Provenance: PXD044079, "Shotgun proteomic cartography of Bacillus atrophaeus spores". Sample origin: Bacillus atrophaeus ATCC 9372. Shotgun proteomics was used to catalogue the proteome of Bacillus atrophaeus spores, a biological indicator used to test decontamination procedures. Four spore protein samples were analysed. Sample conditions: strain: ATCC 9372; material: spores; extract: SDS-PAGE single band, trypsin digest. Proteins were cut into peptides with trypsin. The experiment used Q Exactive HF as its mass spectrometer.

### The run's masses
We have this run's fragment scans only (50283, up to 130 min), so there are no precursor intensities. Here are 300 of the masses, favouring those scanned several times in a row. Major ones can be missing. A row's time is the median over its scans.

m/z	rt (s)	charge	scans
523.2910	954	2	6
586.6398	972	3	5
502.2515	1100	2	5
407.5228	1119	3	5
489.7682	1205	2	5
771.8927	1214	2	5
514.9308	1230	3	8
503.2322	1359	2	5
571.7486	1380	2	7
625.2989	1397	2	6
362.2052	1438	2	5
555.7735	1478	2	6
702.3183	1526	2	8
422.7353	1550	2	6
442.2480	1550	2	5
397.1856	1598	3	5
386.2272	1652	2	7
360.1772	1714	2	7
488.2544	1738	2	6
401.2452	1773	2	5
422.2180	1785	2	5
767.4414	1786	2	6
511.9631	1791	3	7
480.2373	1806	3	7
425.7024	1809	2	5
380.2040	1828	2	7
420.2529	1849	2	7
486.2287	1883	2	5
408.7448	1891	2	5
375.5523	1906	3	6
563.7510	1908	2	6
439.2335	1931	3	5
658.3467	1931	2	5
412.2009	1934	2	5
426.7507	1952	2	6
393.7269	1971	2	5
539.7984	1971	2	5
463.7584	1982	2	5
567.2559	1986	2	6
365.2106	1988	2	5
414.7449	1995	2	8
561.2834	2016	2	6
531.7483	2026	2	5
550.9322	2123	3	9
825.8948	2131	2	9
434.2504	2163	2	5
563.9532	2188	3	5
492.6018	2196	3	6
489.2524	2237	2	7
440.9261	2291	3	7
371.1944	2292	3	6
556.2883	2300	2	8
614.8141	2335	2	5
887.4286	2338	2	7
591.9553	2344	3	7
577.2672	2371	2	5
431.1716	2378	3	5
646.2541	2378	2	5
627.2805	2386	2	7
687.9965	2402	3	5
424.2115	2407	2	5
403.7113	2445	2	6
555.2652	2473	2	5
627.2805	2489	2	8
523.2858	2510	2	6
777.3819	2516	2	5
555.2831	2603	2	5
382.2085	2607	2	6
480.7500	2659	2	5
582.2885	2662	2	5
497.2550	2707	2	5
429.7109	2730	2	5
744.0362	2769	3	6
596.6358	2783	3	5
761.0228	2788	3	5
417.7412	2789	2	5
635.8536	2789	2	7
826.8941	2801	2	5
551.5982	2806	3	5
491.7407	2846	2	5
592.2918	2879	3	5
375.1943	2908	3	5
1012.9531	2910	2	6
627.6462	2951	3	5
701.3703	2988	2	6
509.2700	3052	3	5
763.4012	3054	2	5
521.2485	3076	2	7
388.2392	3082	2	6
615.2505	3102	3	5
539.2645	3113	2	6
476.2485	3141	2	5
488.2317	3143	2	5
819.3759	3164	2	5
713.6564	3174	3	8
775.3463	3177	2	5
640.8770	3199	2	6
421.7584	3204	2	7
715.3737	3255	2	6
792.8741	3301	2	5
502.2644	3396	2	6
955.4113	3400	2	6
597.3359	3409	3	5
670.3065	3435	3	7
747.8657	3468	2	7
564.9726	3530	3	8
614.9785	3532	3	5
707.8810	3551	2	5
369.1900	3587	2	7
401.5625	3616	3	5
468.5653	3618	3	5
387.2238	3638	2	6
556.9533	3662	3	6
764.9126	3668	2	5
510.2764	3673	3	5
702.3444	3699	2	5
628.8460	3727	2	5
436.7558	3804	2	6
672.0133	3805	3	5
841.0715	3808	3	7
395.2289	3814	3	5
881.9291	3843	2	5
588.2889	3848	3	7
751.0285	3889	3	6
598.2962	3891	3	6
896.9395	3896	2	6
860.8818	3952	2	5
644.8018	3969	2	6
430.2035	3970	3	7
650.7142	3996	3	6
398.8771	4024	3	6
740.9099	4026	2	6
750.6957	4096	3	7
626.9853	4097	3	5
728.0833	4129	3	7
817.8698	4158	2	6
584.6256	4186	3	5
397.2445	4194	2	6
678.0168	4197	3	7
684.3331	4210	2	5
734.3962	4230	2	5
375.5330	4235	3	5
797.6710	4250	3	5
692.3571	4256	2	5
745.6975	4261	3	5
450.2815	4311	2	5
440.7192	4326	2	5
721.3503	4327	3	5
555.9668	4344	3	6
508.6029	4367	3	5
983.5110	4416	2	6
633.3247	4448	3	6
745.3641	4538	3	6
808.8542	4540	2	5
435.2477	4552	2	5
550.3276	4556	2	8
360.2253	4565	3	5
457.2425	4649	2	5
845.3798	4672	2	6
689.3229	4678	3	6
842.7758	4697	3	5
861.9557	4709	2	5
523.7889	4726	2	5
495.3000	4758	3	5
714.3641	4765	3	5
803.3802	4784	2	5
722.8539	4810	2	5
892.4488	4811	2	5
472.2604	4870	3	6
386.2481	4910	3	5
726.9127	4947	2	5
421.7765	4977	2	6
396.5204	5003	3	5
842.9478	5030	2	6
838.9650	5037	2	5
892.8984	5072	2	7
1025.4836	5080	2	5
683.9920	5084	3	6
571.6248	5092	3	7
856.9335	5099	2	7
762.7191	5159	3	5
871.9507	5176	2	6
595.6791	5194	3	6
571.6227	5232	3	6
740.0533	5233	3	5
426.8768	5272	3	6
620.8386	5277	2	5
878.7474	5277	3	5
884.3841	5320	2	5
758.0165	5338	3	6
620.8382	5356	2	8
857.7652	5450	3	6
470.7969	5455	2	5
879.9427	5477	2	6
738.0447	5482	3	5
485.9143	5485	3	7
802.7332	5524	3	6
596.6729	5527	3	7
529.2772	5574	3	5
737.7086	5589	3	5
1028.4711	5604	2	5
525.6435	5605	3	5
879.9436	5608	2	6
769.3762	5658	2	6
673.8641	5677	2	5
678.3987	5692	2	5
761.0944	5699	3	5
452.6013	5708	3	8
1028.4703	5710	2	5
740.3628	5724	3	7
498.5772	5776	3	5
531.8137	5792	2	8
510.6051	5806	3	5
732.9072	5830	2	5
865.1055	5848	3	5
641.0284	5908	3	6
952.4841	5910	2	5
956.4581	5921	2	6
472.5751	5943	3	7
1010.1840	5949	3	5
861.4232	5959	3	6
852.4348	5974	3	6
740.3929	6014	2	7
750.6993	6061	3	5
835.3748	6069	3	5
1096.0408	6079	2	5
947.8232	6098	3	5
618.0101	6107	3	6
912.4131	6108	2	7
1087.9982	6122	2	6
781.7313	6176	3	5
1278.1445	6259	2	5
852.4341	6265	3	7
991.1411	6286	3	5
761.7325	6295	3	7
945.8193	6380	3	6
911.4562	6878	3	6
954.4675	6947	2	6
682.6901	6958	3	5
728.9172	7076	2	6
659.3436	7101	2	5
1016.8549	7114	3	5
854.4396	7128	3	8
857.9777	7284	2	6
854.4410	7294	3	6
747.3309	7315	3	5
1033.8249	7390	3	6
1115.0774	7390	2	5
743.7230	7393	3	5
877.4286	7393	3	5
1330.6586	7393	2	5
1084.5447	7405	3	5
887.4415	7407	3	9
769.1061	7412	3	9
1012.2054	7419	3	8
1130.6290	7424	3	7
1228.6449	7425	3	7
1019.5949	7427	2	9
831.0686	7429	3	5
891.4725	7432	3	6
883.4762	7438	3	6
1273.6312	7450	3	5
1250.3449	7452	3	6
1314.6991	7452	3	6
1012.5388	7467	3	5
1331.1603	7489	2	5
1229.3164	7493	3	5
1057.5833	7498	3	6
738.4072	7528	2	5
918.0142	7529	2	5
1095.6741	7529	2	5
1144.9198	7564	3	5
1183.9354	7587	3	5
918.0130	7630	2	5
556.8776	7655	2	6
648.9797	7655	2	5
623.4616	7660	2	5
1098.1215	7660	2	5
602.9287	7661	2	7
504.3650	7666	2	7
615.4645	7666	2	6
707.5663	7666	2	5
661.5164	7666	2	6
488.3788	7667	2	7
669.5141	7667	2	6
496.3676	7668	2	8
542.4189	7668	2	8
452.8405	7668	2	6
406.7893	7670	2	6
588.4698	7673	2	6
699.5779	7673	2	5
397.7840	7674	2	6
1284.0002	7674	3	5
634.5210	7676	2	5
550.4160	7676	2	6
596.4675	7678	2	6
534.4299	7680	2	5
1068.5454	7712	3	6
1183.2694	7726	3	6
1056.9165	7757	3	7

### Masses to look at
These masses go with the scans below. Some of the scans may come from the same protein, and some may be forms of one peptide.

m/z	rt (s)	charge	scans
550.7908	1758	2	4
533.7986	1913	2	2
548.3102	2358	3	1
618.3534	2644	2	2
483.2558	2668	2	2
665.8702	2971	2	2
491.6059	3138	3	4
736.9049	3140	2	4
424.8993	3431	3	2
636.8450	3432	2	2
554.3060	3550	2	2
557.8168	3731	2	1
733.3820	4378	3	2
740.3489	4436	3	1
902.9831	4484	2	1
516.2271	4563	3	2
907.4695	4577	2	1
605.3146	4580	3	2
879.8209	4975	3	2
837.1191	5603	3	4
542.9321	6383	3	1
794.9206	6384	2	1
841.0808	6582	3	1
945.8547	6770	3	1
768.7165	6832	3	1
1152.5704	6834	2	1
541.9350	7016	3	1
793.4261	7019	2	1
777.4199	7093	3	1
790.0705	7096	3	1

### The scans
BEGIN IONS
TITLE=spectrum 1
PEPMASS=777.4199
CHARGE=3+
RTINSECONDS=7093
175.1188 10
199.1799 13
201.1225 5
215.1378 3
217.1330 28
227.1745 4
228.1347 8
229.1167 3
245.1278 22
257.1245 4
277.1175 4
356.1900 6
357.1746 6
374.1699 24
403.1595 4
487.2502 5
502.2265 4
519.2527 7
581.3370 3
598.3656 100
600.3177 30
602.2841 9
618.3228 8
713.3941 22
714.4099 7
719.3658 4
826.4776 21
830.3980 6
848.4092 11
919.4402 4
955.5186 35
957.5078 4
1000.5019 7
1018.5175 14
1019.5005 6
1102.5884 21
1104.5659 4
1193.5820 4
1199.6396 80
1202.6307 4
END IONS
Peptide matches: {"VQQYVTELGIPFEIDPNLVR": "99%"}
Labelled peaks: 598.3656: y(5) | 1199.6396: y(10) | 955.5186: y(8) | 600.3177: y(10)^2 | 217.1330: int PF-28 | 374.1699: int PFE | 245.1278: int PF | 713.3941: y(6) | 826.4776: y(7) | 1102.5884: y(9) | 1018.5175: b(9) | 848.4092: b(7) | 175.1188: y(1) | 602.2841: int PFEID | 228.1347: b(2) | 618.3228: b(5) | 519.2527: b(4) | 1000.5019: b(9)-18 | 356.1900: b(3) | 830.3980: b(7)-18 | 487.2502: int IPFE | 201.1225: int VT | 257.1245: int QQ | 502.2265: b(4)-17 | 277.1175: int FE | 719.3658: b(6) | 229.1167: int ID | 581.3370: y(5)-17

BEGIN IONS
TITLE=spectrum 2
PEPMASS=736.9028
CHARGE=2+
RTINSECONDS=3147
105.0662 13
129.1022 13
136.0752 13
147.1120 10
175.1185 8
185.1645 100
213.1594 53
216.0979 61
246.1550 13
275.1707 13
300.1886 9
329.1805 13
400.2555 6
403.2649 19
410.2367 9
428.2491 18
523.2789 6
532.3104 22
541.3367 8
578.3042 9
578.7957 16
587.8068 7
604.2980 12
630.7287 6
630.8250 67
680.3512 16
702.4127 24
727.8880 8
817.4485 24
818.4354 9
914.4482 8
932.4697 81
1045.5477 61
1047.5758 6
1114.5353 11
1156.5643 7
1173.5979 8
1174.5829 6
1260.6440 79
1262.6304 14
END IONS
Peptide matches: {"IVSQIDDAVEKGAK": "99%"}
Labelled peaks: 185.1645: a(2) | 932.4697: y(9) | 1260.6440: y(12) | 630.8250: y(12)^2 | 216.0979: int SQ | 1045.5477: y(10) | 213.1594: b(2) | 702.4127: y(7) | 817.4485: y(8) | 532.3104: y(5) | 403.2649: y(4) | 428.2491: b(4) | 578.7957: y(11)-17^2 | 680.3512: y(13)^2 | 275.1707: y(3) | 129.1022: y(1)-18 | 329.1805: int SQI | 147.1120: y(1) | 410.2367: b(4)-18 | 300.1886: b(3) | 578.3042: y(11)-18^2 | 541.3367: b(5) | 914.4482: y(9)-18 | 727.8880: precursor-18^2 | 1173.5979: y(11) | 1156.5643: y(11)-17 | 400.2555: a(4) | 523.2789: y(10)^2

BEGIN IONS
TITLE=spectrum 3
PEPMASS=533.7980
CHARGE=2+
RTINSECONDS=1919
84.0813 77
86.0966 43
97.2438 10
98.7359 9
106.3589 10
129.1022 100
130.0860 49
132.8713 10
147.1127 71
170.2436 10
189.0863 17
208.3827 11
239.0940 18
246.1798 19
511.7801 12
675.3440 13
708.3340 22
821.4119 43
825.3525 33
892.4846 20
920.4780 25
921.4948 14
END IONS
Peptide matches: {"TSYREALVK": "99%"}
Labelled peaks: 129.1022: y(1)-18 | 84.0813: Imm-K-17 | 147.1127: y(1) | 130.0860: y(1)-17 | 86.0966: Imm-L/I | 821.4119: b(7) | 920.4780: b(8) | 708.3340: b(6) | 892.4846: a(8) | 246.1798: y(2) | 189.0863: b(2)

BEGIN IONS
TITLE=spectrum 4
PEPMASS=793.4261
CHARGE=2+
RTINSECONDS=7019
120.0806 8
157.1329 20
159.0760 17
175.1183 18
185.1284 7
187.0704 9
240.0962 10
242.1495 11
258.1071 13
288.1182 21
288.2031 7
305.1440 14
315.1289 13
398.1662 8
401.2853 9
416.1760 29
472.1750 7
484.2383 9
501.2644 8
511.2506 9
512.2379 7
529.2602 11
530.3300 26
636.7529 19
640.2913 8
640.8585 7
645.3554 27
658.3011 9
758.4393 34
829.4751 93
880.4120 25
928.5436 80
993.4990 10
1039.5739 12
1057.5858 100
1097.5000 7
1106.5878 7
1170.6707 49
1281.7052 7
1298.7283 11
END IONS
Peptide matches: {"TGEQLEVALDELIR": "99%"}
Labelled peaks: 1057.5858: y(9) | 829.4751: y(7) | 928.5436: y(8) | 1170.6707: y(10) | 758.4393: y(6) | 416.1760: b(4) | 645.3554: y(5) | 530.3300: y(4) | 288.1182: b(3) | 157.1329: int AL-28 | 175.1183: y(1) | 159.0760: b(2) | 258.1071: int EQ | 315.1289: int GEQ | 1039.5739: y(9)-18 | 1298.7283: y(11) | 242.1495: int QL | 529.2602: b(5) | 240.0962: int EQ-18 | 187.0704: int GE | 658.3011: b(6) | 401.2853: y(3) | 511.2506: b(5)-18 | 501.2644: a(5) | 398.1662: b(4)-18 | 640.2913: b(6)-18 | 512.2379: b(5)-17 | 288.2031: y(2) | 1281.7052: y(11)-17 | 640.8585: y(11)-18^2 | 185.1284: int AL

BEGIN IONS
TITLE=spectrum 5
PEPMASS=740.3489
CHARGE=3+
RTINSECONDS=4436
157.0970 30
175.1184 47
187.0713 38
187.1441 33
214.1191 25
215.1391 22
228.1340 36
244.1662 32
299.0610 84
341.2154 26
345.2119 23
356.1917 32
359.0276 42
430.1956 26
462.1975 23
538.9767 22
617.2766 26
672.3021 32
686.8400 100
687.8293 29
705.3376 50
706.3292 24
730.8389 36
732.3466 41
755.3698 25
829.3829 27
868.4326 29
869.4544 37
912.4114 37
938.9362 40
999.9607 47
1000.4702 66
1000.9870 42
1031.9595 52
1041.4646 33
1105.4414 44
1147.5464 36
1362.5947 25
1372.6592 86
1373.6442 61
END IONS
Peptide matches: {"GVGESTDIVQKEM(ox)YTFQDR": "99%"}
Labelled peaks: 1372.6592: b(13)-18 | 1373.6442: b(13)-17 | 1031.9595: y(17)^2 | 175.1184: y(1) | 1105.4414: y(8) | 938.9362: y(15)^2 | 912.4114: y(7)-64 | 730.8389: y(11)^2 | 1041.4646: y(8)-64 | 672.3021: y(10)-18^2 | 157.0970: b(2) | 829.3829: y(6) | 430.1956: b(5) | 341.2154: int IVQ | 617.2766: y(9)^2 | 214.1191: b(3)

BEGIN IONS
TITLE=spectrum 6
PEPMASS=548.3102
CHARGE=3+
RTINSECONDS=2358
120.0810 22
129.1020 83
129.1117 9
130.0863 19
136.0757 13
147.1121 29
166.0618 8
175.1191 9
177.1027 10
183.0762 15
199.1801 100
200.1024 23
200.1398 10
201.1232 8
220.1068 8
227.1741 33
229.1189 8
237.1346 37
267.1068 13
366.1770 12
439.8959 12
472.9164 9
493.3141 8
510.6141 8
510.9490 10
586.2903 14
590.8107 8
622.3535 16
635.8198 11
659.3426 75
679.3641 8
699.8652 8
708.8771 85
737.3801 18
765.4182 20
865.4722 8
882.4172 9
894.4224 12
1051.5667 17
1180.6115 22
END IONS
Peptide matches: {"LIVHESVKDEFAKK": "99%"}
Labelled peaks: 199.1801: a(2) | 708.8771: y(12)^2 | 129.1020: y(1)-18 | 659.3426: y(11)^2 | 237.1346: int VH | 227.1741: b(2) | 147.1121: y(1) | 1180.6115: y(10) | 120.0810: Imm-F | 765.4182: y(13)^2 | 130.0863: y(1)-17 | 737.3801: y(6) | 1051.5667: y(9) | 622.3535: y(5) | 267.1068: int HE | 366.1770: int VHE | 439.8959: y(11)^3 | 200.1398: int AK | 510.9490: y(13)^3+i | 472.9164: y(12)^3 | 590.8107: y(10)^2 | 493.3141: y(4) | 679.3641: b(6) | 865.4722: y(7) | 510.6141: y(13)^3 | 699.8652: y(12)-18^2

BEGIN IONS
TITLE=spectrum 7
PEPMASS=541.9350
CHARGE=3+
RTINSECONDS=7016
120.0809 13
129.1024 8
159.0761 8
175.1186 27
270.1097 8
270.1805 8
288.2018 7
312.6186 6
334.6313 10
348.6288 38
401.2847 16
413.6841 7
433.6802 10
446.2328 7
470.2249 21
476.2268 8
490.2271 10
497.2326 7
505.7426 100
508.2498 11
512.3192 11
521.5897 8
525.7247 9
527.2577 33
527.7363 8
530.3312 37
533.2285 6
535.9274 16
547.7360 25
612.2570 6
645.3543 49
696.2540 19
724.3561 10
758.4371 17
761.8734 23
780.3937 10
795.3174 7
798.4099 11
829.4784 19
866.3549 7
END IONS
Relative to scan 4, the neutral mass is about 37.95 Da heavier. Shared peaks include that scan's b(2), y(1), y(2), y(3), y(4), y(5), y(6) and y(7). Moved by the same mass: scan 4's b(6) to 696.2540.
Peptide matches: {"TGEQLEVALDELIR plus a calcium ion in place of two protons (+37.947 Da), site not determined": "90%"}
Labelled peaks: 645.3543: y(5) | 530.3312: y(4) | 175.1186: y(1) | 761.8734: y(13)^2 | 696.2540: b(6) | 829.4784: y(7) | 758.4371: y(6) | 535.9274: precursor-18^3 | 401.2847: y(3) | 512.3192: y(4)-18 | 508.2498: y(13)^3 | 724.3561: y(12)-18^2 | 159.0761: b(2) | 270.1097: b(3)-18 | 795.3174: b(7) | 446.2328: y(11)^3 | 866.3549: b(8) | 288.2018: y(2)

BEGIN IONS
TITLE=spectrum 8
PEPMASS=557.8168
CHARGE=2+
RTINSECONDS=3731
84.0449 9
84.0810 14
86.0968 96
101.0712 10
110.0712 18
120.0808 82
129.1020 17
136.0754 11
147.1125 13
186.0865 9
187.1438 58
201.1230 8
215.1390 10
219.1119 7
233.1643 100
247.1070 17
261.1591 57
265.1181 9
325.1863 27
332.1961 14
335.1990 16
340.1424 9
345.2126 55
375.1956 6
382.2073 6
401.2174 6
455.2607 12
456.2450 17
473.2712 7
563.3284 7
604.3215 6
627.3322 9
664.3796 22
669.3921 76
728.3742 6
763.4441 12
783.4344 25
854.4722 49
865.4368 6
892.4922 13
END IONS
Peptide matches: {"LFANPVQPTK": "99%"}
Labelled peaks: 233.1643: a(2) | 86.0968: Imm-L/I | 120.0808: Imm-F | 669.3921: y(6) | 261.1591: b(2) | 345.2126: y(3) | 854.4722: y(8) | 325.1863: int PVQ | 783.4344: y(7) | 456.2450: y(4)-17 | 129.1020: y(1)-18 | 335.1990: y(6)^2 | 332.1961: b(3) | 84.0810: Imm-K-17 | 147.1125: y(1) | 455.2607: y(4)-18 | 101.0712: Imm-Q | 186.0865: int AN | 84.0449: Imm-Q-17 | 473.2712: y(4) | 219.1119: int FA | 382.2073: int ANPV

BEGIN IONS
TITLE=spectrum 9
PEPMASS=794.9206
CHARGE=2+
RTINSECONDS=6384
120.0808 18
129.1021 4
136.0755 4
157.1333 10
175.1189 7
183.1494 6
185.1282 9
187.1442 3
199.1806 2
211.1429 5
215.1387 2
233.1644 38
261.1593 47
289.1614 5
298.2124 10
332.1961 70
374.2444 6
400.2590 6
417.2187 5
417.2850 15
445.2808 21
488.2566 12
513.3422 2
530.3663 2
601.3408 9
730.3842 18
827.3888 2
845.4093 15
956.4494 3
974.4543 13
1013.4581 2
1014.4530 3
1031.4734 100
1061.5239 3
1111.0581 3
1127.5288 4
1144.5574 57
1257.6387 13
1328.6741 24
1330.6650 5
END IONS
Peptide matches: {"FIAILGEDELAQNR": "99%"}
Labelled peaks: 1031.4734: y(9) | 332.1961: b(3) | 1144.5574: y(10) | 261.1593: b(2) | 233.1644: a(2) | 1328.6741: y(12) | 445.2808: b(4) | 120.0808: Imm-F | 730.3842: y(6) | 417.2850: a(4) | 845.4093: y(7) | 1257.6387: y(11) | 974.4543: y(8) | 488.2566: y(4) | 298.2124: int IAI | 157.1333: int IA-28 | 185.1282: int IA | 601.3408: y(5) | 175.1189: y(1) | 417.2187: y(3) | 289.1614: y(2) | 1127.5288: y(10)-17 | 1014.4530: y(9)-17 | 956.4494: y(8)-18 | 1013.4581: y(9)-18

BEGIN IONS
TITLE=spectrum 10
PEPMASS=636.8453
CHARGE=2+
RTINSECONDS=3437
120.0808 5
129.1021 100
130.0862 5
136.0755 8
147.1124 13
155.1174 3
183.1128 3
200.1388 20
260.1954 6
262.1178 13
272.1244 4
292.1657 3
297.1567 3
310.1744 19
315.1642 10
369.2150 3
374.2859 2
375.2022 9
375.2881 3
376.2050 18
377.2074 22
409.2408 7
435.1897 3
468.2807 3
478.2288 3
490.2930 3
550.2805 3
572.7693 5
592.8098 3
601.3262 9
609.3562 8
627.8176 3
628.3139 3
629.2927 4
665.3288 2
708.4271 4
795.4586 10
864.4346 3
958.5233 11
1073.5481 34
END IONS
Peptide matches: {"AKDYSVSLVYK": "99%"}
Labelled peaks: 129.1021: y(1)-18 | 1073.5481: y(9) | 200.1388: b(2) | 310.1744: y(2) | 147.1124: y(1) | 958.5233: y(8) | 315.1642: b(3) | 795.4586: y(7) | 601.3262: y(10)^2 | 136.0755: Imm-Y | 609.3562: y(5) | 409.2408: y(3) | 130.0862: y(1)-17 | 708.4271: y(6) | 183.1128: b(2)-17 | 592.8098: y(10)-17^2 | 292.1657: y(2)-18 | 864.4346: b(8) | 478.2288: b(4) | 297.1567: b(3)-18

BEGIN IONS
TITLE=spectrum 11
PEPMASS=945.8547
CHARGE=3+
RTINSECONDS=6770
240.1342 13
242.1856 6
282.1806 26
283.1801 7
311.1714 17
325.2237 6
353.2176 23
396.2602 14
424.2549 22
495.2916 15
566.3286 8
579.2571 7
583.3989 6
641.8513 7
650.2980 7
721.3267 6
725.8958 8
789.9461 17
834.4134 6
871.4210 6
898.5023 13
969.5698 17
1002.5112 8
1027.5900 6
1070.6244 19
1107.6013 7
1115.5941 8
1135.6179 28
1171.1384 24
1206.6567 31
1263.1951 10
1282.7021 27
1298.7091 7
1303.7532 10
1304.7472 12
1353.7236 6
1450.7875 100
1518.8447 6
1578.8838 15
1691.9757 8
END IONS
Peptide matches: {"AAPALAAGC(cam)TFIIKPAPDTPLSALELAR": "90%"}
Labelled peaks: 1450.7875: y(14) | 1206.6567: y(23)^2 | 1135.6179: y(21)^2 | 1282.7021: y(12) | 282.1806: int PAL | 1171.1384: y(22)^2 | 353.2176: int APAL | 424.2549: b(5) | 1070.6244: y(10) | 789.9461: y(15)^2 | 311.1714: b(4) | 969.5698: y(9) | 1578.8838: y(15) | 495.2916: b(6) | 396.2602: a(5) | 240.1342: b(3) | 1263.1951: y(24)^2 | 566.3286: b(7) | 725.8958: y(14)^2 | 1691.9757: y(16) | 641.8513: y(12)^2 | 1298.7091: y(25)^2 | 242.1856: int IK | 1353.7236: y(13)

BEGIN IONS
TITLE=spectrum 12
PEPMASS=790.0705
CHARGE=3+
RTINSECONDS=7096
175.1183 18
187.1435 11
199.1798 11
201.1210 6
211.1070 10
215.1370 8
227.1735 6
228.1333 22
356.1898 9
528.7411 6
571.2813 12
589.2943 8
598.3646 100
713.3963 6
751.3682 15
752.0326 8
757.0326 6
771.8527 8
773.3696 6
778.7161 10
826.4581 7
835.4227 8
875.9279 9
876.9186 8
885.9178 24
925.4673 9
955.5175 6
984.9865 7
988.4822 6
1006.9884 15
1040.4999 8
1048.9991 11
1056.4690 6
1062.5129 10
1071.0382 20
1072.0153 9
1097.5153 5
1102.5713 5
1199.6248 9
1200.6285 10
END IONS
Relative to scan 1, the neutral mass is about 37.95 Da heavier. Recurring here: that scan's b(3), y(1), y(5), y(6), y(7), y(8), y(9) and y(10). Moved by the same mass: scan 1's b(9) to 1056.4690.
Peptide matches: {"VQQYVTELGIPFEIDPNLVR and a potassium ion in place of a proton (+37.956 Da), position not fixed by the fragments": "90%"}
Labelled peaks: 598.3646: y(5) | 228.1333: b(2) | 1071.0382: y(18)^2 | 175.1183: y(1) | 1006.9884: y(17)^2 | 1200.6285: y(10)+i | 1062.5129: y(18)-17^2 | 211.1070: b(2)-17 | 1199.6248: y(10) | 925.4673: y(16)^2 | 875.9279: y(15)^2 | 356.1898: b(3) | 826.4581: y(7) | 955.5175: y(8) | 1056.4690: b(9) | 201.1210: int VT | 713.3963: y(6) | 1102.5713: y(9)

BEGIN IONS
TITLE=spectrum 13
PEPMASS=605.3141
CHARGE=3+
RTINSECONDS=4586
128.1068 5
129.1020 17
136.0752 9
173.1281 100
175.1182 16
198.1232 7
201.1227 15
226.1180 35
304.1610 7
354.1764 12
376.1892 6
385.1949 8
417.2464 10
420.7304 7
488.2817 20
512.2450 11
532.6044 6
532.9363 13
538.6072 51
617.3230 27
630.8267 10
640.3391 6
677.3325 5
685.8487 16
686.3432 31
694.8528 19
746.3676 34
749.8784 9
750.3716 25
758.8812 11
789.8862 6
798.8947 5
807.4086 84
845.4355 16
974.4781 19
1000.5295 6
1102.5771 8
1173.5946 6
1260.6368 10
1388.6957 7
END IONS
Peptide matches: {"SIPQQSAKEVEEAIER": "99%"}
Labelled peaks: 173.1281: a(2) | 807.4086: y(14)^2 | 538.6072: y(14)^3 | 226.1180: int PQ | 746.3676: y(6) | 686.3432: y(12)-17^2 | 617.3230: y(5) | 750.3716: y(13)-17^2 | 488.2817: y(4) | 694.8528: y(12)^2 | 974.4781: y(8) | 175.1182: y(1) | 845.4355: y(7) | 685.8487: y(12)-18^2 | 201.1227: b(2) | 354.1764: int PQQ | 758.8812: y(13)^2 | 512.2450: int PQQSA | 1260.6368: y(11) | 630.8267: y(11)^2 | 417.2464: y(3) | 749.8784: y(13)-18^2 | 1102.5771: y(9) | 198.1232: int PQ-28 | 1388.6957: y(12) | 420.7304: b(8)^2 | 304.1610: y(2) | 640.3391: int PQQSAK | 798.8947: y(14)-17^2

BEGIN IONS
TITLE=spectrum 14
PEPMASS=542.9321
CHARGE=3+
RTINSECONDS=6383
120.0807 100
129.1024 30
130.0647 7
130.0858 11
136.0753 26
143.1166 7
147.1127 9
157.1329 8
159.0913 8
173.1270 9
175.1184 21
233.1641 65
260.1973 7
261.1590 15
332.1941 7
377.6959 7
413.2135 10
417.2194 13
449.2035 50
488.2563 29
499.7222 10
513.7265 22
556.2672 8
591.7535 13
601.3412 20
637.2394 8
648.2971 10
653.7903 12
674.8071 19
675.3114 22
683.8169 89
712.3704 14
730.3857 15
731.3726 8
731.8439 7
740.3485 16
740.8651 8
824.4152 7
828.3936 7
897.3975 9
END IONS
Compared with scan 9, the neutral mass is about 37.95 Da heavier. Shared peaks include that scan's b(2), b(3), y(1), y(3), y(4), y(5) and y(6).
Peptide matches: {"FIAILGEDELAQNR and a calcium ion in place of two protons (+37.947 Da), position not fixed by the fragments": "90%"}
Labelled peaks: 120.0807: Imm-F | 683.8169: y(12)^2 | 233.1641: a(2) | 488.2563: y(4) | 675.3114: y(12)-17^2 | 175.1184: y(1) | 601.3412: y(5) | 674.8071: y(12)-18^2 | 740.3485: y(13)^2 | 730.3857: y(6) | 261.1590: b(2) | 712.3704: y(6)-18 | 591.7535: y(10)^2 | 417.2194: y(3) | 648.2971: y(11)^2 | 897.3975: b(8) | 332.1941: b(3) | 731.8439: y(13)-17^2 | 828.3936: y(7)-17

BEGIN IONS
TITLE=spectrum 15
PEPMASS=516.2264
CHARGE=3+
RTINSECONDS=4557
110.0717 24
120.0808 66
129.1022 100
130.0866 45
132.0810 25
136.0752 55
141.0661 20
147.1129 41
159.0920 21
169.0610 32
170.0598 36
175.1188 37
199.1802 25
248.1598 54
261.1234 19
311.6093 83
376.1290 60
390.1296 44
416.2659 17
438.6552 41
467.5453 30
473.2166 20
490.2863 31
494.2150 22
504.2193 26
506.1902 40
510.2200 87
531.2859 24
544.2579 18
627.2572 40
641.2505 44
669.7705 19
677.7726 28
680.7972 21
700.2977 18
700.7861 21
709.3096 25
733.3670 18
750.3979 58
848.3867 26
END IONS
Peptide matches: {"EGGSEGIEPYLETK with a potassium ion in place of a proton (+37.956 Da); the site is not settled": "90%"}
Labelled peaks: 129.1022: y(1)-18 | 510.2200: precursor-18^3 | 750.3979: y(6) | 136.0752: Imm-Y | 248.1598: y(2) | 130.0866: y(1)-17 | 147.1129: y(1) | 169.0610: b(2)-18 | 490.2863: y(4) | 709.3096: y(13)^2 | 680.7972: y(12)^2 | 700.2977: y(13)-18^2 | 733.3670: y(6)-17 | 544.2579: y(9)^2

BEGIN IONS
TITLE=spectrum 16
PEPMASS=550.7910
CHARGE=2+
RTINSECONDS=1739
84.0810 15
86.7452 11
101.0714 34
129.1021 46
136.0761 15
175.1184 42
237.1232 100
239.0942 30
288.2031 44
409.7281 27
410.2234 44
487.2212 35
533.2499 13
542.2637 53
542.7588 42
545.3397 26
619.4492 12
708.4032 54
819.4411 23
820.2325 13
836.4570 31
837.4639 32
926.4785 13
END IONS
Peptide matches: {"TYQYKEIR": "99%"}
Labelled peaks: 237.1232: a(2) | 708.4032: y(5) | 288.2031: y(2) | 410.2234: y(6)-17^2 | 175.1184: y(1) | 101.0714: Imm-Q | 837.4639: y(6)+i | 836.4570: y(6) | 409.7281: y(6)-18^2 | 545.3397: y(4) | 819.4411: y(6)-17 | 136.0761: Imm-Y | 84.0810: Imm-K-17

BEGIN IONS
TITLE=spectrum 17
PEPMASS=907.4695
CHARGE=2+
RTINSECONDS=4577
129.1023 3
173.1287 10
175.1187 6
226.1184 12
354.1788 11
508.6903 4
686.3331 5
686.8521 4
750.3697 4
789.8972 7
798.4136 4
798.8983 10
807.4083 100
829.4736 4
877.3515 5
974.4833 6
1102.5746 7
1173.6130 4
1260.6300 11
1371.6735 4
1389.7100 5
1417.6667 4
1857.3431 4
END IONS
The same neutral mass as scan 13, in a different charge state and at about the same time. The peaks in common include that scan's y(1), y(8), y(9), y(11) and y(14)^2.
Peptide matches: {"SIPQQSAKEVEEAIER": "90%"}
Labelled peaks: 807.4083: y(14)^2 | 226.1184: int PQ | 354.1788: int PQQ | 1260.6300: y(11) | 798.8983: y(14)-17^2 | 173.1287: a(2) | 1102.5746: y(9) | 974.4833: y(8) | 175.1187: y(1) | 686.3331: y(12)-17^2 | 750.3697: y(13)-17^2 | 1173.6130: y(10) | 798.4136: y(14)-18^2 | 1371.6735: y(12)-17

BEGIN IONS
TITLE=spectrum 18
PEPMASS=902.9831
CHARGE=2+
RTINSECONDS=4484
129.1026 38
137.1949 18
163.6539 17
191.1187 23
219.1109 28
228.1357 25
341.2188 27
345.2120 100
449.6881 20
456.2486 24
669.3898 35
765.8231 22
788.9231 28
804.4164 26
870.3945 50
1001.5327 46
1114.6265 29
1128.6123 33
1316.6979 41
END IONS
Peptide matches: {"AFTENKLFANPVQPTK": "90%"}
Labelled peaks: 345.2120: y(3) | 1001.5327: y(9) | 129.1026: y(1)-18 | 669.3898: y(6) | 1114.6265: y(10) | 219.1109: b(2) | 804.4164: b(7) | 456.2486: y(4)-17 | 191.1187: a(2)

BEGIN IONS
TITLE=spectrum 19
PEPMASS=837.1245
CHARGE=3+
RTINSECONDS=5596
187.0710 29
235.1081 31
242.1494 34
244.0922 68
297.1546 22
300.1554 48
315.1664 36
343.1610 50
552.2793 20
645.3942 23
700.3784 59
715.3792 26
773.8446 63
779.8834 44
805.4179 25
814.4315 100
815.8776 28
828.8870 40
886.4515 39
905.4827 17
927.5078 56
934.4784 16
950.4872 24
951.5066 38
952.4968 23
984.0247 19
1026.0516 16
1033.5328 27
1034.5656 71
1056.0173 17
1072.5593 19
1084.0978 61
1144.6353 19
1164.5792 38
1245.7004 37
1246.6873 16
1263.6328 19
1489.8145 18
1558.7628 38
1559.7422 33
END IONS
Peptide matches: {"GDAVVTIGGLHGTVDSIDESKVVIK": "90%"}
Labelled peaks: 1034.5656: y(20)^2 | 244.0922: b(3) | 1084.0978: y(21)^2 | 927.5078: y(18)^2 | 343.1610: b(4) | 315.1664: a(4) | 805.4179: y(15)-17^2 | 1489.8145: y(14) | 1026.0516: y(20)-17^2
Likely co-fragmented peptide: IQVEHPVTEMVTGTDLIKEQIK, charge 3, m/z 836.79; its peaks: 242.1494: b(2) | 645.3942: y(5) | 1033.5328: b(9) | 1245.7004: y(11) | 1263.6328: b(11)

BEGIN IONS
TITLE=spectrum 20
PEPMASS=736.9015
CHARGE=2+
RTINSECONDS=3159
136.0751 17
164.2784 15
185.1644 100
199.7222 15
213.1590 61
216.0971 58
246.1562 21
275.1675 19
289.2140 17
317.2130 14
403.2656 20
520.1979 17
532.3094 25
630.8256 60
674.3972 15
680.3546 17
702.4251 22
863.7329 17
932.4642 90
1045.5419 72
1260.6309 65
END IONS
Same precursor as scan 2 and at about the same time. Recurring here: scan 2's y(4), y(5), y(7), y(9), y(10), y(12), y(12)^2 and y(13)^2.
Peptide matches: {"IVSQIDDAVEKGAK": "99%"}
Labelled peaks: 185.1644: a(2) | 932.4642: y(9) | 1045.5419: y(10) | 1260.6309: y(12) | 213.1590: b(2) | 630.8256: y(12)^2 | 216.0971: int SQ | 532.3094: y(5) | 702.4251: y(7) | 403.2656: y(4) | 275.1675: y(3) | 680.3546: y(13)^2

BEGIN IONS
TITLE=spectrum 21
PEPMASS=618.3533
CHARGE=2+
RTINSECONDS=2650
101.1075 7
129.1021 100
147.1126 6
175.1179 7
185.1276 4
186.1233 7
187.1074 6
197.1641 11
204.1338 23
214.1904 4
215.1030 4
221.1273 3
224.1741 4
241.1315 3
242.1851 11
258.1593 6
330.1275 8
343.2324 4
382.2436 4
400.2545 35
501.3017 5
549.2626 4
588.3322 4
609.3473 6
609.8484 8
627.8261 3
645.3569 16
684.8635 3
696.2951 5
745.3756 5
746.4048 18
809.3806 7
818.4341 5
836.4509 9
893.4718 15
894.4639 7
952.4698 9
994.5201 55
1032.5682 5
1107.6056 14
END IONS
Peptide matches: {"KITFTGSTPVGK": "99%"}
Labelled peaks: 129.1021: y(1)-18 | 994.5201: y(10) | 400.2545: y(4) | 204.1338: y(2) | 746.4048: y(8) | 645.3569: y(7) | 893.4718: y(9) | 1107.6056: y(11) | 242.1851: b(2) | 836.4509: b(8) | 609.8484: precursor-18^2+i | 186.1233: y(2)-18 | 101.1075: a(1) | 147.1126: y(1) | 609.3473: precursor-18^2 | 187.1074: y(2)-17 | 818.4341: b(8)-18 | 501.3017: y(5) | 1032.5682: b(10) | 224.1741: b(2)-18 | 214.1904: a(2) | 588.3322: y(6) | 382.2436: y(4)-18 | 343.2324: b(3)
Likely co-fragmented peptide: VDDVIM(ox)TSGER, charge 2, m/z 619.29; its peaks: 175.1179: y(1) | 215.1030: b(2) | 330.1275: b(3) | 549.2626: y(5) | 696.2951: y(6) | 809.3806: y(7)

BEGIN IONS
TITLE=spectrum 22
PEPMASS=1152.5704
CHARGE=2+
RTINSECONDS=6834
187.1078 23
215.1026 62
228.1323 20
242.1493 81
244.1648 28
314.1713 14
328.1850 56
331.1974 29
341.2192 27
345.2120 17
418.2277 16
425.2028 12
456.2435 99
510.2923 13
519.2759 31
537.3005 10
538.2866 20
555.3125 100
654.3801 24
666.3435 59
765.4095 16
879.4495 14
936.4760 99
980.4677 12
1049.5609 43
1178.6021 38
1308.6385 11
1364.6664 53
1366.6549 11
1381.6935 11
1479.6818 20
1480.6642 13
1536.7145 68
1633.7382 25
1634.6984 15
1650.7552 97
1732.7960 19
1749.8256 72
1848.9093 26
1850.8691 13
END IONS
Peptide matches: {"DVLQVVNGDGEEIGNVFTSSPK": "99%"}
Labelled peaks: 555.3125: b(5) | 936.4760: y(9) | 456.2435: b(4) | 1650.7552: y(16) | 242.1493: int LQ | 1749.8256: y(17) | 1536.7145: y(15) | 215.1026: b(2) | 666.3435: y(6) | 328.1850: b(3) | 1364.6664: y(13) | 1049.5609: y(10) | 1178.6021: y(11) | 519.2759: y(5) | 331.1974: y(3) | 244.1648: y(2) | 341.2192: int VLQ | 1633.7382: y(16)-17 | 654.3801: b(6) | 187.1078: a(2) | 228.1323: int QV | 1479.6818: y(14) | 538.2866: b(5)-17 | 1732.7960: y(17)-17 | 765.4095: y(7) | 418.2277: y(4) | 314.1713: y(3)-17 | 879.4495: y(8) | 980.4677: b(10)-17 | 537.3005: b(5)-18

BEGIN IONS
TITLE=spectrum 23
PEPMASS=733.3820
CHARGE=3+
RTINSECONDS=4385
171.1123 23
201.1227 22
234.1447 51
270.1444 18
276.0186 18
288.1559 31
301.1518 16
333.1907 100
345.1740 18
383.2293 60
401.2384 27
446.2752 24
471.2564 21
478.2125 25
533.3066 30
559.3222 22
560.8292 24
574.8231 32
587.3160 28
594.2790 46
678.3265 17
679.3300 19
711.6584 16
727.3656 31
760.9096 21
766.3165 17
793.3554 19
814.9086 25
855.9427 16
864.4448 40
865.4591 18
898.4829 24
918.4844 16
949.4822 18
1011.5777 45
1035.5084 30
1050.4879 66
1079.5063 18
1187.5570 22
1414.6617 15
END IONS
Peptide matches: {"KGDAVVTIGGLHGTVDSIDESK": "99%"}
Labelled peaks: 1050.4879: y(10) | 234.1447: y(2) | 594.2790: y(11)^2 | 1011.5777: b(11) | 864.4448: y(17)^2 | 574.8231: b(12)^2 | 727.3656: precursor-18^3 | 1035.5084: y(21)^2 | 814.9086: y(16)^2 | 478.2125: y(4) | 898.4829: b(10) | 171.1123: int AV | 201.1227: int VT | 1187.5570: y(11) | 760.9096: b(16)^2 | 471.2564: b(5) | 793.3554: y(7) | 679.3300: y(13)^2 | 949.4822: y(19)^2 | 345.1740: y(3)-18 | 678.3265: y(6) | 301.1518: b(3) | 855.9427: y(17)-17^2 | 918.4844: b(19)^2 | 1414.6617: y(14)

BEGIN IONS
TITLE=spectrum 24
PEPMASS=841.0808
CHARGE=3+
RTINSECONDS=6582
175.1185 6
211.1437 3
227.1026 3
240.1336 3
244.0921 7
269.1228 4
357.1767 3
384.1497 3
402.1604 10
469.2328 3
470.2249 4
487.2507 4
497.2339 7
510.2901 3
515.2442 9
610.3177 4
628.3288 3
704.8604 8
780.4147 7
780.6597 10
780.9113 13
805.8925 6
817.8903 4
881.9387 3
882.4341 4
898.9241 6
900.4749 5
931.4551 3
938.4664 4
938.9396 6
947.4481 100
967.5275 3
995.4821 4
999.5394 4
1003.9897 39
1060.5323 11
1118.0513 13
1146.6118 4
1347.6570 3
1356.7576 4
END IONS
Peptide matches: {"GTQDILPGESDRWQYVEQIMR": "90%"}
Labelled peaks: 947.4481: y(15)^2 | 1003.9897: y(16)^2 | 1118.0513: y(18)^2 | 1060.5323: y(17)^2 | 402.1604: b(4) | 515.2442: b(5) | 704.8604: y(10)^2 | 244.0921: int QD | 497.2339: b(5)-18 | 938.9396: y(15)-17^2 | 175.1185: y(1) | 805.8925: y(12)^2 | 898.9241: y(14)^2 | 938.4664: y(7) | 487.2507: a(5) | 269.1228: b(3)-18 | 610.3177: b(6)-18 | 995.4821: y(16)-17^2 | 628.3288: b(6) | 384.1497: b(4)-18 | 357.1767: int QDI | 211.1437: int LP

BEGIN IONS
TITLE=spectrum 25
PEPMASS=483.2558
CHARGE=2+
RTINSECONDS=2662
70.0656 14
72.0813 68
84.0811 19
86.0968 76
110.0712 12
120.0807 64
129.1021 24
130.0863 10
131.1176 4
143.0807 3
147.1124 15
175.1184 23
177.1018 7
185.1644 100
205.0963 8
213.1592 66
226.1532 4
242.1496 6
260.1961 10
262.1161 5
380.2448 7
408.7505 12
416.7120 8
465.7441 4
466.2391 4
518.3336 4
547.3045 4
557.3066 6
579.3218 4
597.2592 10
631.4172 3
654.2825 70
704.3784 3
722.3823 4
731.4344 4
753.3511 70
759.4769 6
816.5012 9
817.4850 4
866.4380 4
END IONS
Peptide matches: {"VLVGGSYDR": "99%"}
Labelled peaks: 185.1644: a(2) | 86.0968: Imm-L/I | 654.2825: y(6) | 753.3511: y(7) | 72.0813: Imm-V | 213.1592: b(2) | 175.1184: y(1) | 597.2592: y(5) | 866.4380: y(8)

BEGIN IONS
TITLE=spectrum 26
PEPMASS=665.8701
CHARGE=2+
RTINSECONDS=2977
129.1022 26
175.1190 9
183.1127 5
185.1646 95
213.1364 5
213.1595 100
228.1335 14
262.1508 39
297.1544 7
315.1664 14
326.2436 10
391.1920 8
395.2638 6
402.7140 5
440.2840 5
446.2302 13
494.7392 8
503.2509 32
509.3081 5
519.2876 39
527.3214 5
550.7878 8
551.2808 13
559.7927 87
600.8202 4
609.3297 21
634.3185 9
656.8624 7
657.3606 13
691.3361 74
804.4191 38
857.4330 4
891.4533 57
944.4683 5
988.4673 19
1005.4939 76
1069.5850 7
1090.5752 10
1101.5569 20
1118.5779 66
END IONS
Peptide matches: {"LVLNSLGDKESR": "99%"}
Labelled peaks: 213.1595: b(2) | 185.1646: a(2) | 559.7927: y(10)^2 | 1005.4939: y(9) | 691.3361: y(6) | 1118.5779: y(10) | 891.4533: y(8) | 262.1508: y(2) | 519.2876: y(4) | 804.4191: y(7) | 503.2509: y(9)^2 | 609.3297: y(11)^2 | 1101.5569: y(10)-17 | 988.4673: y(9)-17 | 228.1335: int LN | 315.1664: int LNS | 657.3606: precursor-17^2 | 446.2302: y(8)^2 | 551.2808: y(10)-17^2 | 326.2436: b(3) | 634.3185: y(5) | 175.1190: y(1) | 391.1920: y(3) | 550.7878: y(10)-18^2 | 494.7392: y(9)-17^2 | 297.1544: int LNS-18 | 1069.5850: b(10) | 656.8624: precursor-18^2 | 440.2840: b(4) | 402.7140: y(7)^2 | 527.3214: b(5) | 509.3081: b(5)-18

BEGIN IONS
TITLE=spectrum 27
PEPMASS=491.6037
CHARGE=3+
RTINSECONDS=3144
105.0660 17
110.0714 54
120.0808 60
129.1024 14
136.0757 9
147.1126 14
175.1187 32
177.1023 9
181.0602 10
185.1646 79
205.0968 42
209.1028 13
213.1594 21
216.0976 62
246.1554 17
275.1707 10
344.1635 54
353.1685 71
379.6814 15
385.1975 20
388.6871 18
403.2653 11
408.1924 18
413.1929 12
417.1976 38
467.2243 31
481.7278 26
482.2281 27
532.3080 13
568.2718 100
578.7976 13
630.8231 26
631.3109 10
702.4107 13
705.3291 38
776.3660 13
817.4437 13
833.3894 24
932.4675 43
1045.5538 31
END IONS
The same neutral mass as scan 20, in a different charge state and at about the same time. The peaks in common include that scan's b(2), y(3), y(4), y(5), y(7), y(9), y(10) and y(12)^2.
Peptide matches: {"IVSQIDDAVEKGAK": "99%"}
Labelled peaks: 185.1646: a(2) | 932.4675: y(9) | 1045.5538: y(10) | 630.8231: y(12)^2 | 213.1594: b(2) | 129.1024: y(1)-18 | 147.1126: y(1) | 702.4107: y(7) | 817.4437: y(8) | 532.3080: y(5) | 578.7976: y(11)-17^2 | 403.2653: y(4) | 275.1707: y(3)

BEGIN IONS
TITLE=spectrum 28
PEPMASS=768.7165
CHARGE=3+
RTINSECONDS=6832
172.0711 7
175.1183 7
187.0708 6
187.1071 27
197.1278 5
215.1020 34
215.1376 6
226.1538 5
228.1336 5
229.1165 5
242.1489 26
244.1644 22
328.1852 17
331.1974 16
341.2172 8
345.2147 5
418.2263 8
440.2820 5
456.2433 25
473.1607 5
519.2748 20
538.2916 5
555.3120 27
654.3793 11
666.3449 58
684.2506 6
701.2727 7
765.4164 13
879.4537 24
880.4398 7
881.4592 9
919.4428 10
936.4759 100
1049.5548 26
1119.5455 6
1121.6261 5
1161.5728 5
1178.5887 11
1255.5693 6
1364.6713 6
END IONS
The same neutral mass as scan 22, at another charge and at about the same time. Shared peaks include scan 22's y(5), y(6), y(7), y(8), y(9), y(10), y(11) and y(13).
Peptide matches: {"DVLQVVNGDGEEIGNVFTSSPK": "99%"}
Labelled peaks: 936.4759: y(9) | 666.3449: y(6) | 215.1020: b(2) | 187.1071: a(2) | 555.3120: b(5) | 1049.5548: y(10) | 242.1489: int LQ | 456.2433: b(4) | 879.4537: y(8) | 244.1644: y(2) | 519.2748: y(5) | 328.1852: b(3) | 331.1974: y(3) | 765.4164: y(7) | 654.3793: b(6) | 1178.5887: y(11) | 919.4428: y(9)-17 | 341.2172: int VLQ | 418.2263: y(4) | 172.0711: int NG | 187.0708: int GE | 1255.5693: b(12) | 1364.6713: y(13) | 440.2820: int VLQV | 1161.5728: y(11)-17 | 228.1336: int QV | 226.1538: y(2)-18

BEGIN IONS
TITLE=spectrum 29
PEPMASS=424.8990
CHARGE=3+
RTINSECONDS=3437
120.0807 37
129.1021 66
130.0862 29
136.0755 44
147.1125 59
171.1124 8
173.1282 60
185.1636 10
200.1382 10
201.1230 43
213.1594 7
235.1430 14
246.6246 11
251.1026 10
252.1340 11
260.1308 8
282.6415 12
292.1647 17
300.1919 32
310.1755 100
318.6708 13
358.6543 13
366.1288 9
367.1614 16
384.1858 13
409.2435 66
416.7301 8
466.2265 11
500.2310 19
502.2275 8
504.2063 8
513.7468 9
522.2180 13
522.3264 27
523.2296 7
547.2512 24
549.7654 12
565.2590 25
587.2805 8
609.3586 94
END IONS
The same neutral mass as scan 10, at another charge and at about the same time. The peaks in common include scan 10's b(2), y(1), y(2), y(3) and y(5).
Peptide matches: {"AKDYSVSLVYK": "99%"}
Labelled peaks: 310.1755: y(2) | 609.3586: y(5) | 129.1021: y(1)-18 | 409.2435: y(3) | 173.1282: int SL-28 | 147.1125: y(1) | 136.0755: Imm-Y | 201.1230: int SL | 300.1919: int VSL | 130.0862: y(1)-17 | 522.3264: y(4) | 565.2590: b(5) | 547.2512: b(5)-18 | 292.1647: y(2)-18 | 251.1026: int YS | 200.1382: b(2) | 185.1636: int LV-28 | 366.1288: int DYS | 213.1594: int LV

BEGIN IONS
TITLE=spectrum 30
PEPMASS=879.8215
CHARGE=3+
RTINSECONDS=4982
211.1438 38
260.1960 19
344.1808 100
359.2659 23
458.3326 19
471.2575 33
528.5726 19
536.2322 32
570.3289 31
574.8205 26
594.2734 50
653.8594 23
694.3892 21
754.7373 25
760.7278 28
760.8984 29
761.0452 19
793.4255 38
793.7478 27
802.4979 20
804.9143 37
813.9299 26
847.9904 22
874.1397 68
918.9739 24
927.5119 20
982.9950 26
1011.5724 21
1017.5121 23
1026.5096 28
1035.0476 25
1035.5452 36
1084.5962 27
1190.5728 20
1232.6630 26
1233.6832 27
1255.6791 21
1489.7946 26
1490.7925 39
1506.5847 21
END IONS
Compared with scan 19, this peptide measures about 128.09 Da heavier. The peaks in common include that scan's y(14) and y(18)^2. Moved by the same mass: that scan's b(4) to 471.2575 (b(5) here).
Peptide matches: {"KGDAVVTIGGLHGTVDSIDESKVVIK": "99%"}
Labelled peaks: 874.1397: precursor-17^3 | 1490.7925: y(14)+i | 804.9143: y(15)-18^2 | 471.2575: b(5) | 570.3289: b(6) | 760.8984: b(16)^2 | 1026.5096: b(21)^2 | 574.8205: b(12)^2 | 982.9950: b(20)^2 | 1489.7946: y(14) | 1232.6630: y(11) | 813.9299: y(15)^2 | 918.9739: y(18)-17^2 | 653.8594: b(14)^2 | 359.2659: y(3) | 1017.5121: b(21)-18^2 | 1011.5724: b(11) | 694.3892: b(15)-18^2 | 927.5119: y(18)^2 | 802.4979: y(7) | 260.1960: y(2) | 458.3326: y(4)

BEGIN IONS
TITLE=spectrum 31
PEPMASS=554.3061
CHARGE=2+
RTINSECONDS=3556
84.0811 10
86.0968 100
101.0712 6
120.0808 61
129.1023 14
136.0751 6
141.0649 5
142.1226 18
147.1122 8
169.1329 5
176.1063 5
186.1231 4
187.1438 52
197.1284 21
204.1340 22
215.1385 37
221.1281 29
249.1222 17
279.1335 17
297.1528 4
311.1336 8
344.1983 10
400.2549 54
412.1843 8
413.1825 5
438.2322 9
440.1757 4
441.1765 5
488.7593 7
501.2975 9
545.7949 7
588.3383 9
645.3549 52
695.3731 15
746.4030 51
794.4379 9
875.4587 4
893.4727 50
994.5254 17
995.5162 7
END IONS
Compared with scan 21, this peptide measures about 128.09 Da lighter. Recurring here: that scan's y(2), y(4), y(5), y(6), y(7), y(8), y(9) and y(10). Moved by the same mass: that scan's b(3) to 215.1385 (b(2) here).
Peptide matches: {"ITFTGSTPVGK": "99%"}
Labelled peaks: 86.0968: Imm-L/I | 120.0808: Imm-F | 400.2549: y(4) | 187.1438: a(2) | 645.3549: y(7) | 746.4030: y(8) | 893.4727: y(9) | 215.1385: b(2) | 221.1281: int TF-28 | 204.1340: y(2) | 197.1284: b(2)-18 | 249.1222: int TF | 994.5254: y(10) | 129.1023: y(1)-18 | 84.0811: Imm-K-17 | 344.1983: b(3)-18 | 438.2322: y(9)-18^2 | 588.3383: y(6) | 501.2975: y(5) | 147.1122: y(1) | 488.7593: y(10)-18^2 | 545.7949: precursor-17^2 | 875.4587: y(9)-18 | 186.1231: y(2)-18

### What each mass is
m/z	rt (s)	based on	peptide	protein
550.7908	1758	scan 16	TYQYKEIR	hisS
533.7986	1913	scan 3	TSYREALVK	hisS
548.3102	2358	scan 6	LIVHESVKDEFAKK	Aldehyde dehydrogenase (A0ABN3ZJD4)
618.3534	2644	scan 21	KITFTGSTPVGK	Aldehyde dehydrogenase (A0ABN3ZJD4)
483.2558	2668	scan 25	VLVGGSYDR	Aldehyde dehydrogenase (A0ABN3ZJD4)
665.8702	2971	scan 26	LVLNSLGDKESR	hisS
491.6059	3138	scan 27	IVSQIDDAVEKGAK	Aldehyde dehydrogenase (A0ABN3ZJD4)
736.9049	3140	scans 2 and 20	IVSQIDDAVEKGAK	Aldehyde dehydrogenase (A0ABN3ZJD4)
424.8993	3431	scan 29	AKDYSVSLVYK	hisS
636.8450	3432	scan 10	AKDYSVSLVYK	hisS
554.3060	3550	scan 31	ITFTGSTPVGK	Aldehyde dehydrogenase (A0ABN3ZJD4)
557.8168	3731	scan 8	LFANPVQPTK	hisS
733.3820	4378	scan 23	KGDAVVTIGGLHGTVDSIDESK	yajC
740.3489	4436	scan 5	GVGESTDIVQKEM(ox)YTFQDR	hisS
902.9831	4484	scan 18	AFTENKLFANPVQPTK	hisS
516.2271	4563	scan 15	EGGSEGIEPYLETK with a potassium ion in place of a proton (+37.956 Da) (unlocalised)	Aldehyde dehydrogenase (A0ABN3ZJD4)
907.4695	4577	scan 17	SIPQQSAKEVEEAIER	Aldehyde dehydrogenase (A0ABN3ZJD4)
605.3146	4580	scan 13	SIPQQSAKEVEEAIER	Aldehyde dehydrogenase (A0ABN3ZJD4)
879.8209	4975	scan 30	KGDAVVTIGGLHGTVDSIDESKVVIK	yajC
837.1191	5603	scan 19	GDAVVTIGGLHGTVDSIDESKVVIK	yajC
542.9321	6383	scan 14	FIAILGEDELAQNR plus a calcium ion in place of two protons (+37.947 Da), site not determined	hisS
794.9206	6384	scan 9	FIAILGEDELAQNR	hisS
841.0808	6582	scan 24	GTQDILPGESDRWQYVEQIMR	hisS
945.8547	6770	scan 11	AAPALAAGC(cam)TFIIKPAPDTPLSALELAR	Aldehyde dehydrogenase (A0ABN3ZJD4)
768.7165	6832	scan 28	DVLQVVNGDGEEIGNVFTSSPK	Aldehyde dehydrogenase (A0ABN3ZJD4)
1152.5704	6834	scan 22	DVLQVVNGDGEEIGNVFTSSPK	Aldehyde dehydrogenase (A0ABN3ZJD4)
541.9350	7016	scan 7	TGEQLEVALDELIR and a calcium ion in place of two protons (+37.947 Da), position not fixed by the fragments	hisS
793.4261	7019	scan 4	TGEQLEVALDELIR	hisS
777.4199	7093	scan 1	VQQYVTELGIPFEIDPNLVR	hisS
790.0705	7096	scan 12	VQQYVTELGIPFEIDPNLVR and a potassium ion in place of a proton (+37.956 Da), position not fixed by the fragments	hisS

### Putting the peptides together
- Scans 1, 3, 4, 5, 7, 8, 9, 10, 12, 14, 16, 18, 24, 26 and 29: 11 peptides of Histidine--tRNA ligase (hisS, A0ABM5LZI4). These scans cover residues 8-28, 33-40, 53-71, 89-104, 162-182, 239-258, 341-351, 382-395 and 403-416 of its 424 residues.
- Scans 2, 6, 11, 13, 15, 17, 20, 21, 22, 25, 27, 28 and 31: 9 peptides of Aldehyde dehydrogenase (BATR1942_20665, A0ABN3ZJD4). These scans cover residues 18-33, 144-171, 181-202, 205-216, 272-285, 317-339 and 443-456 of its 462 residues.
- Scans 19, 23 and 30: 3 peptides of Preprotein translocase subunit YajC (yajC, A0ABN3ZCG4). These scans cover residues 42-67 of its 87 residues.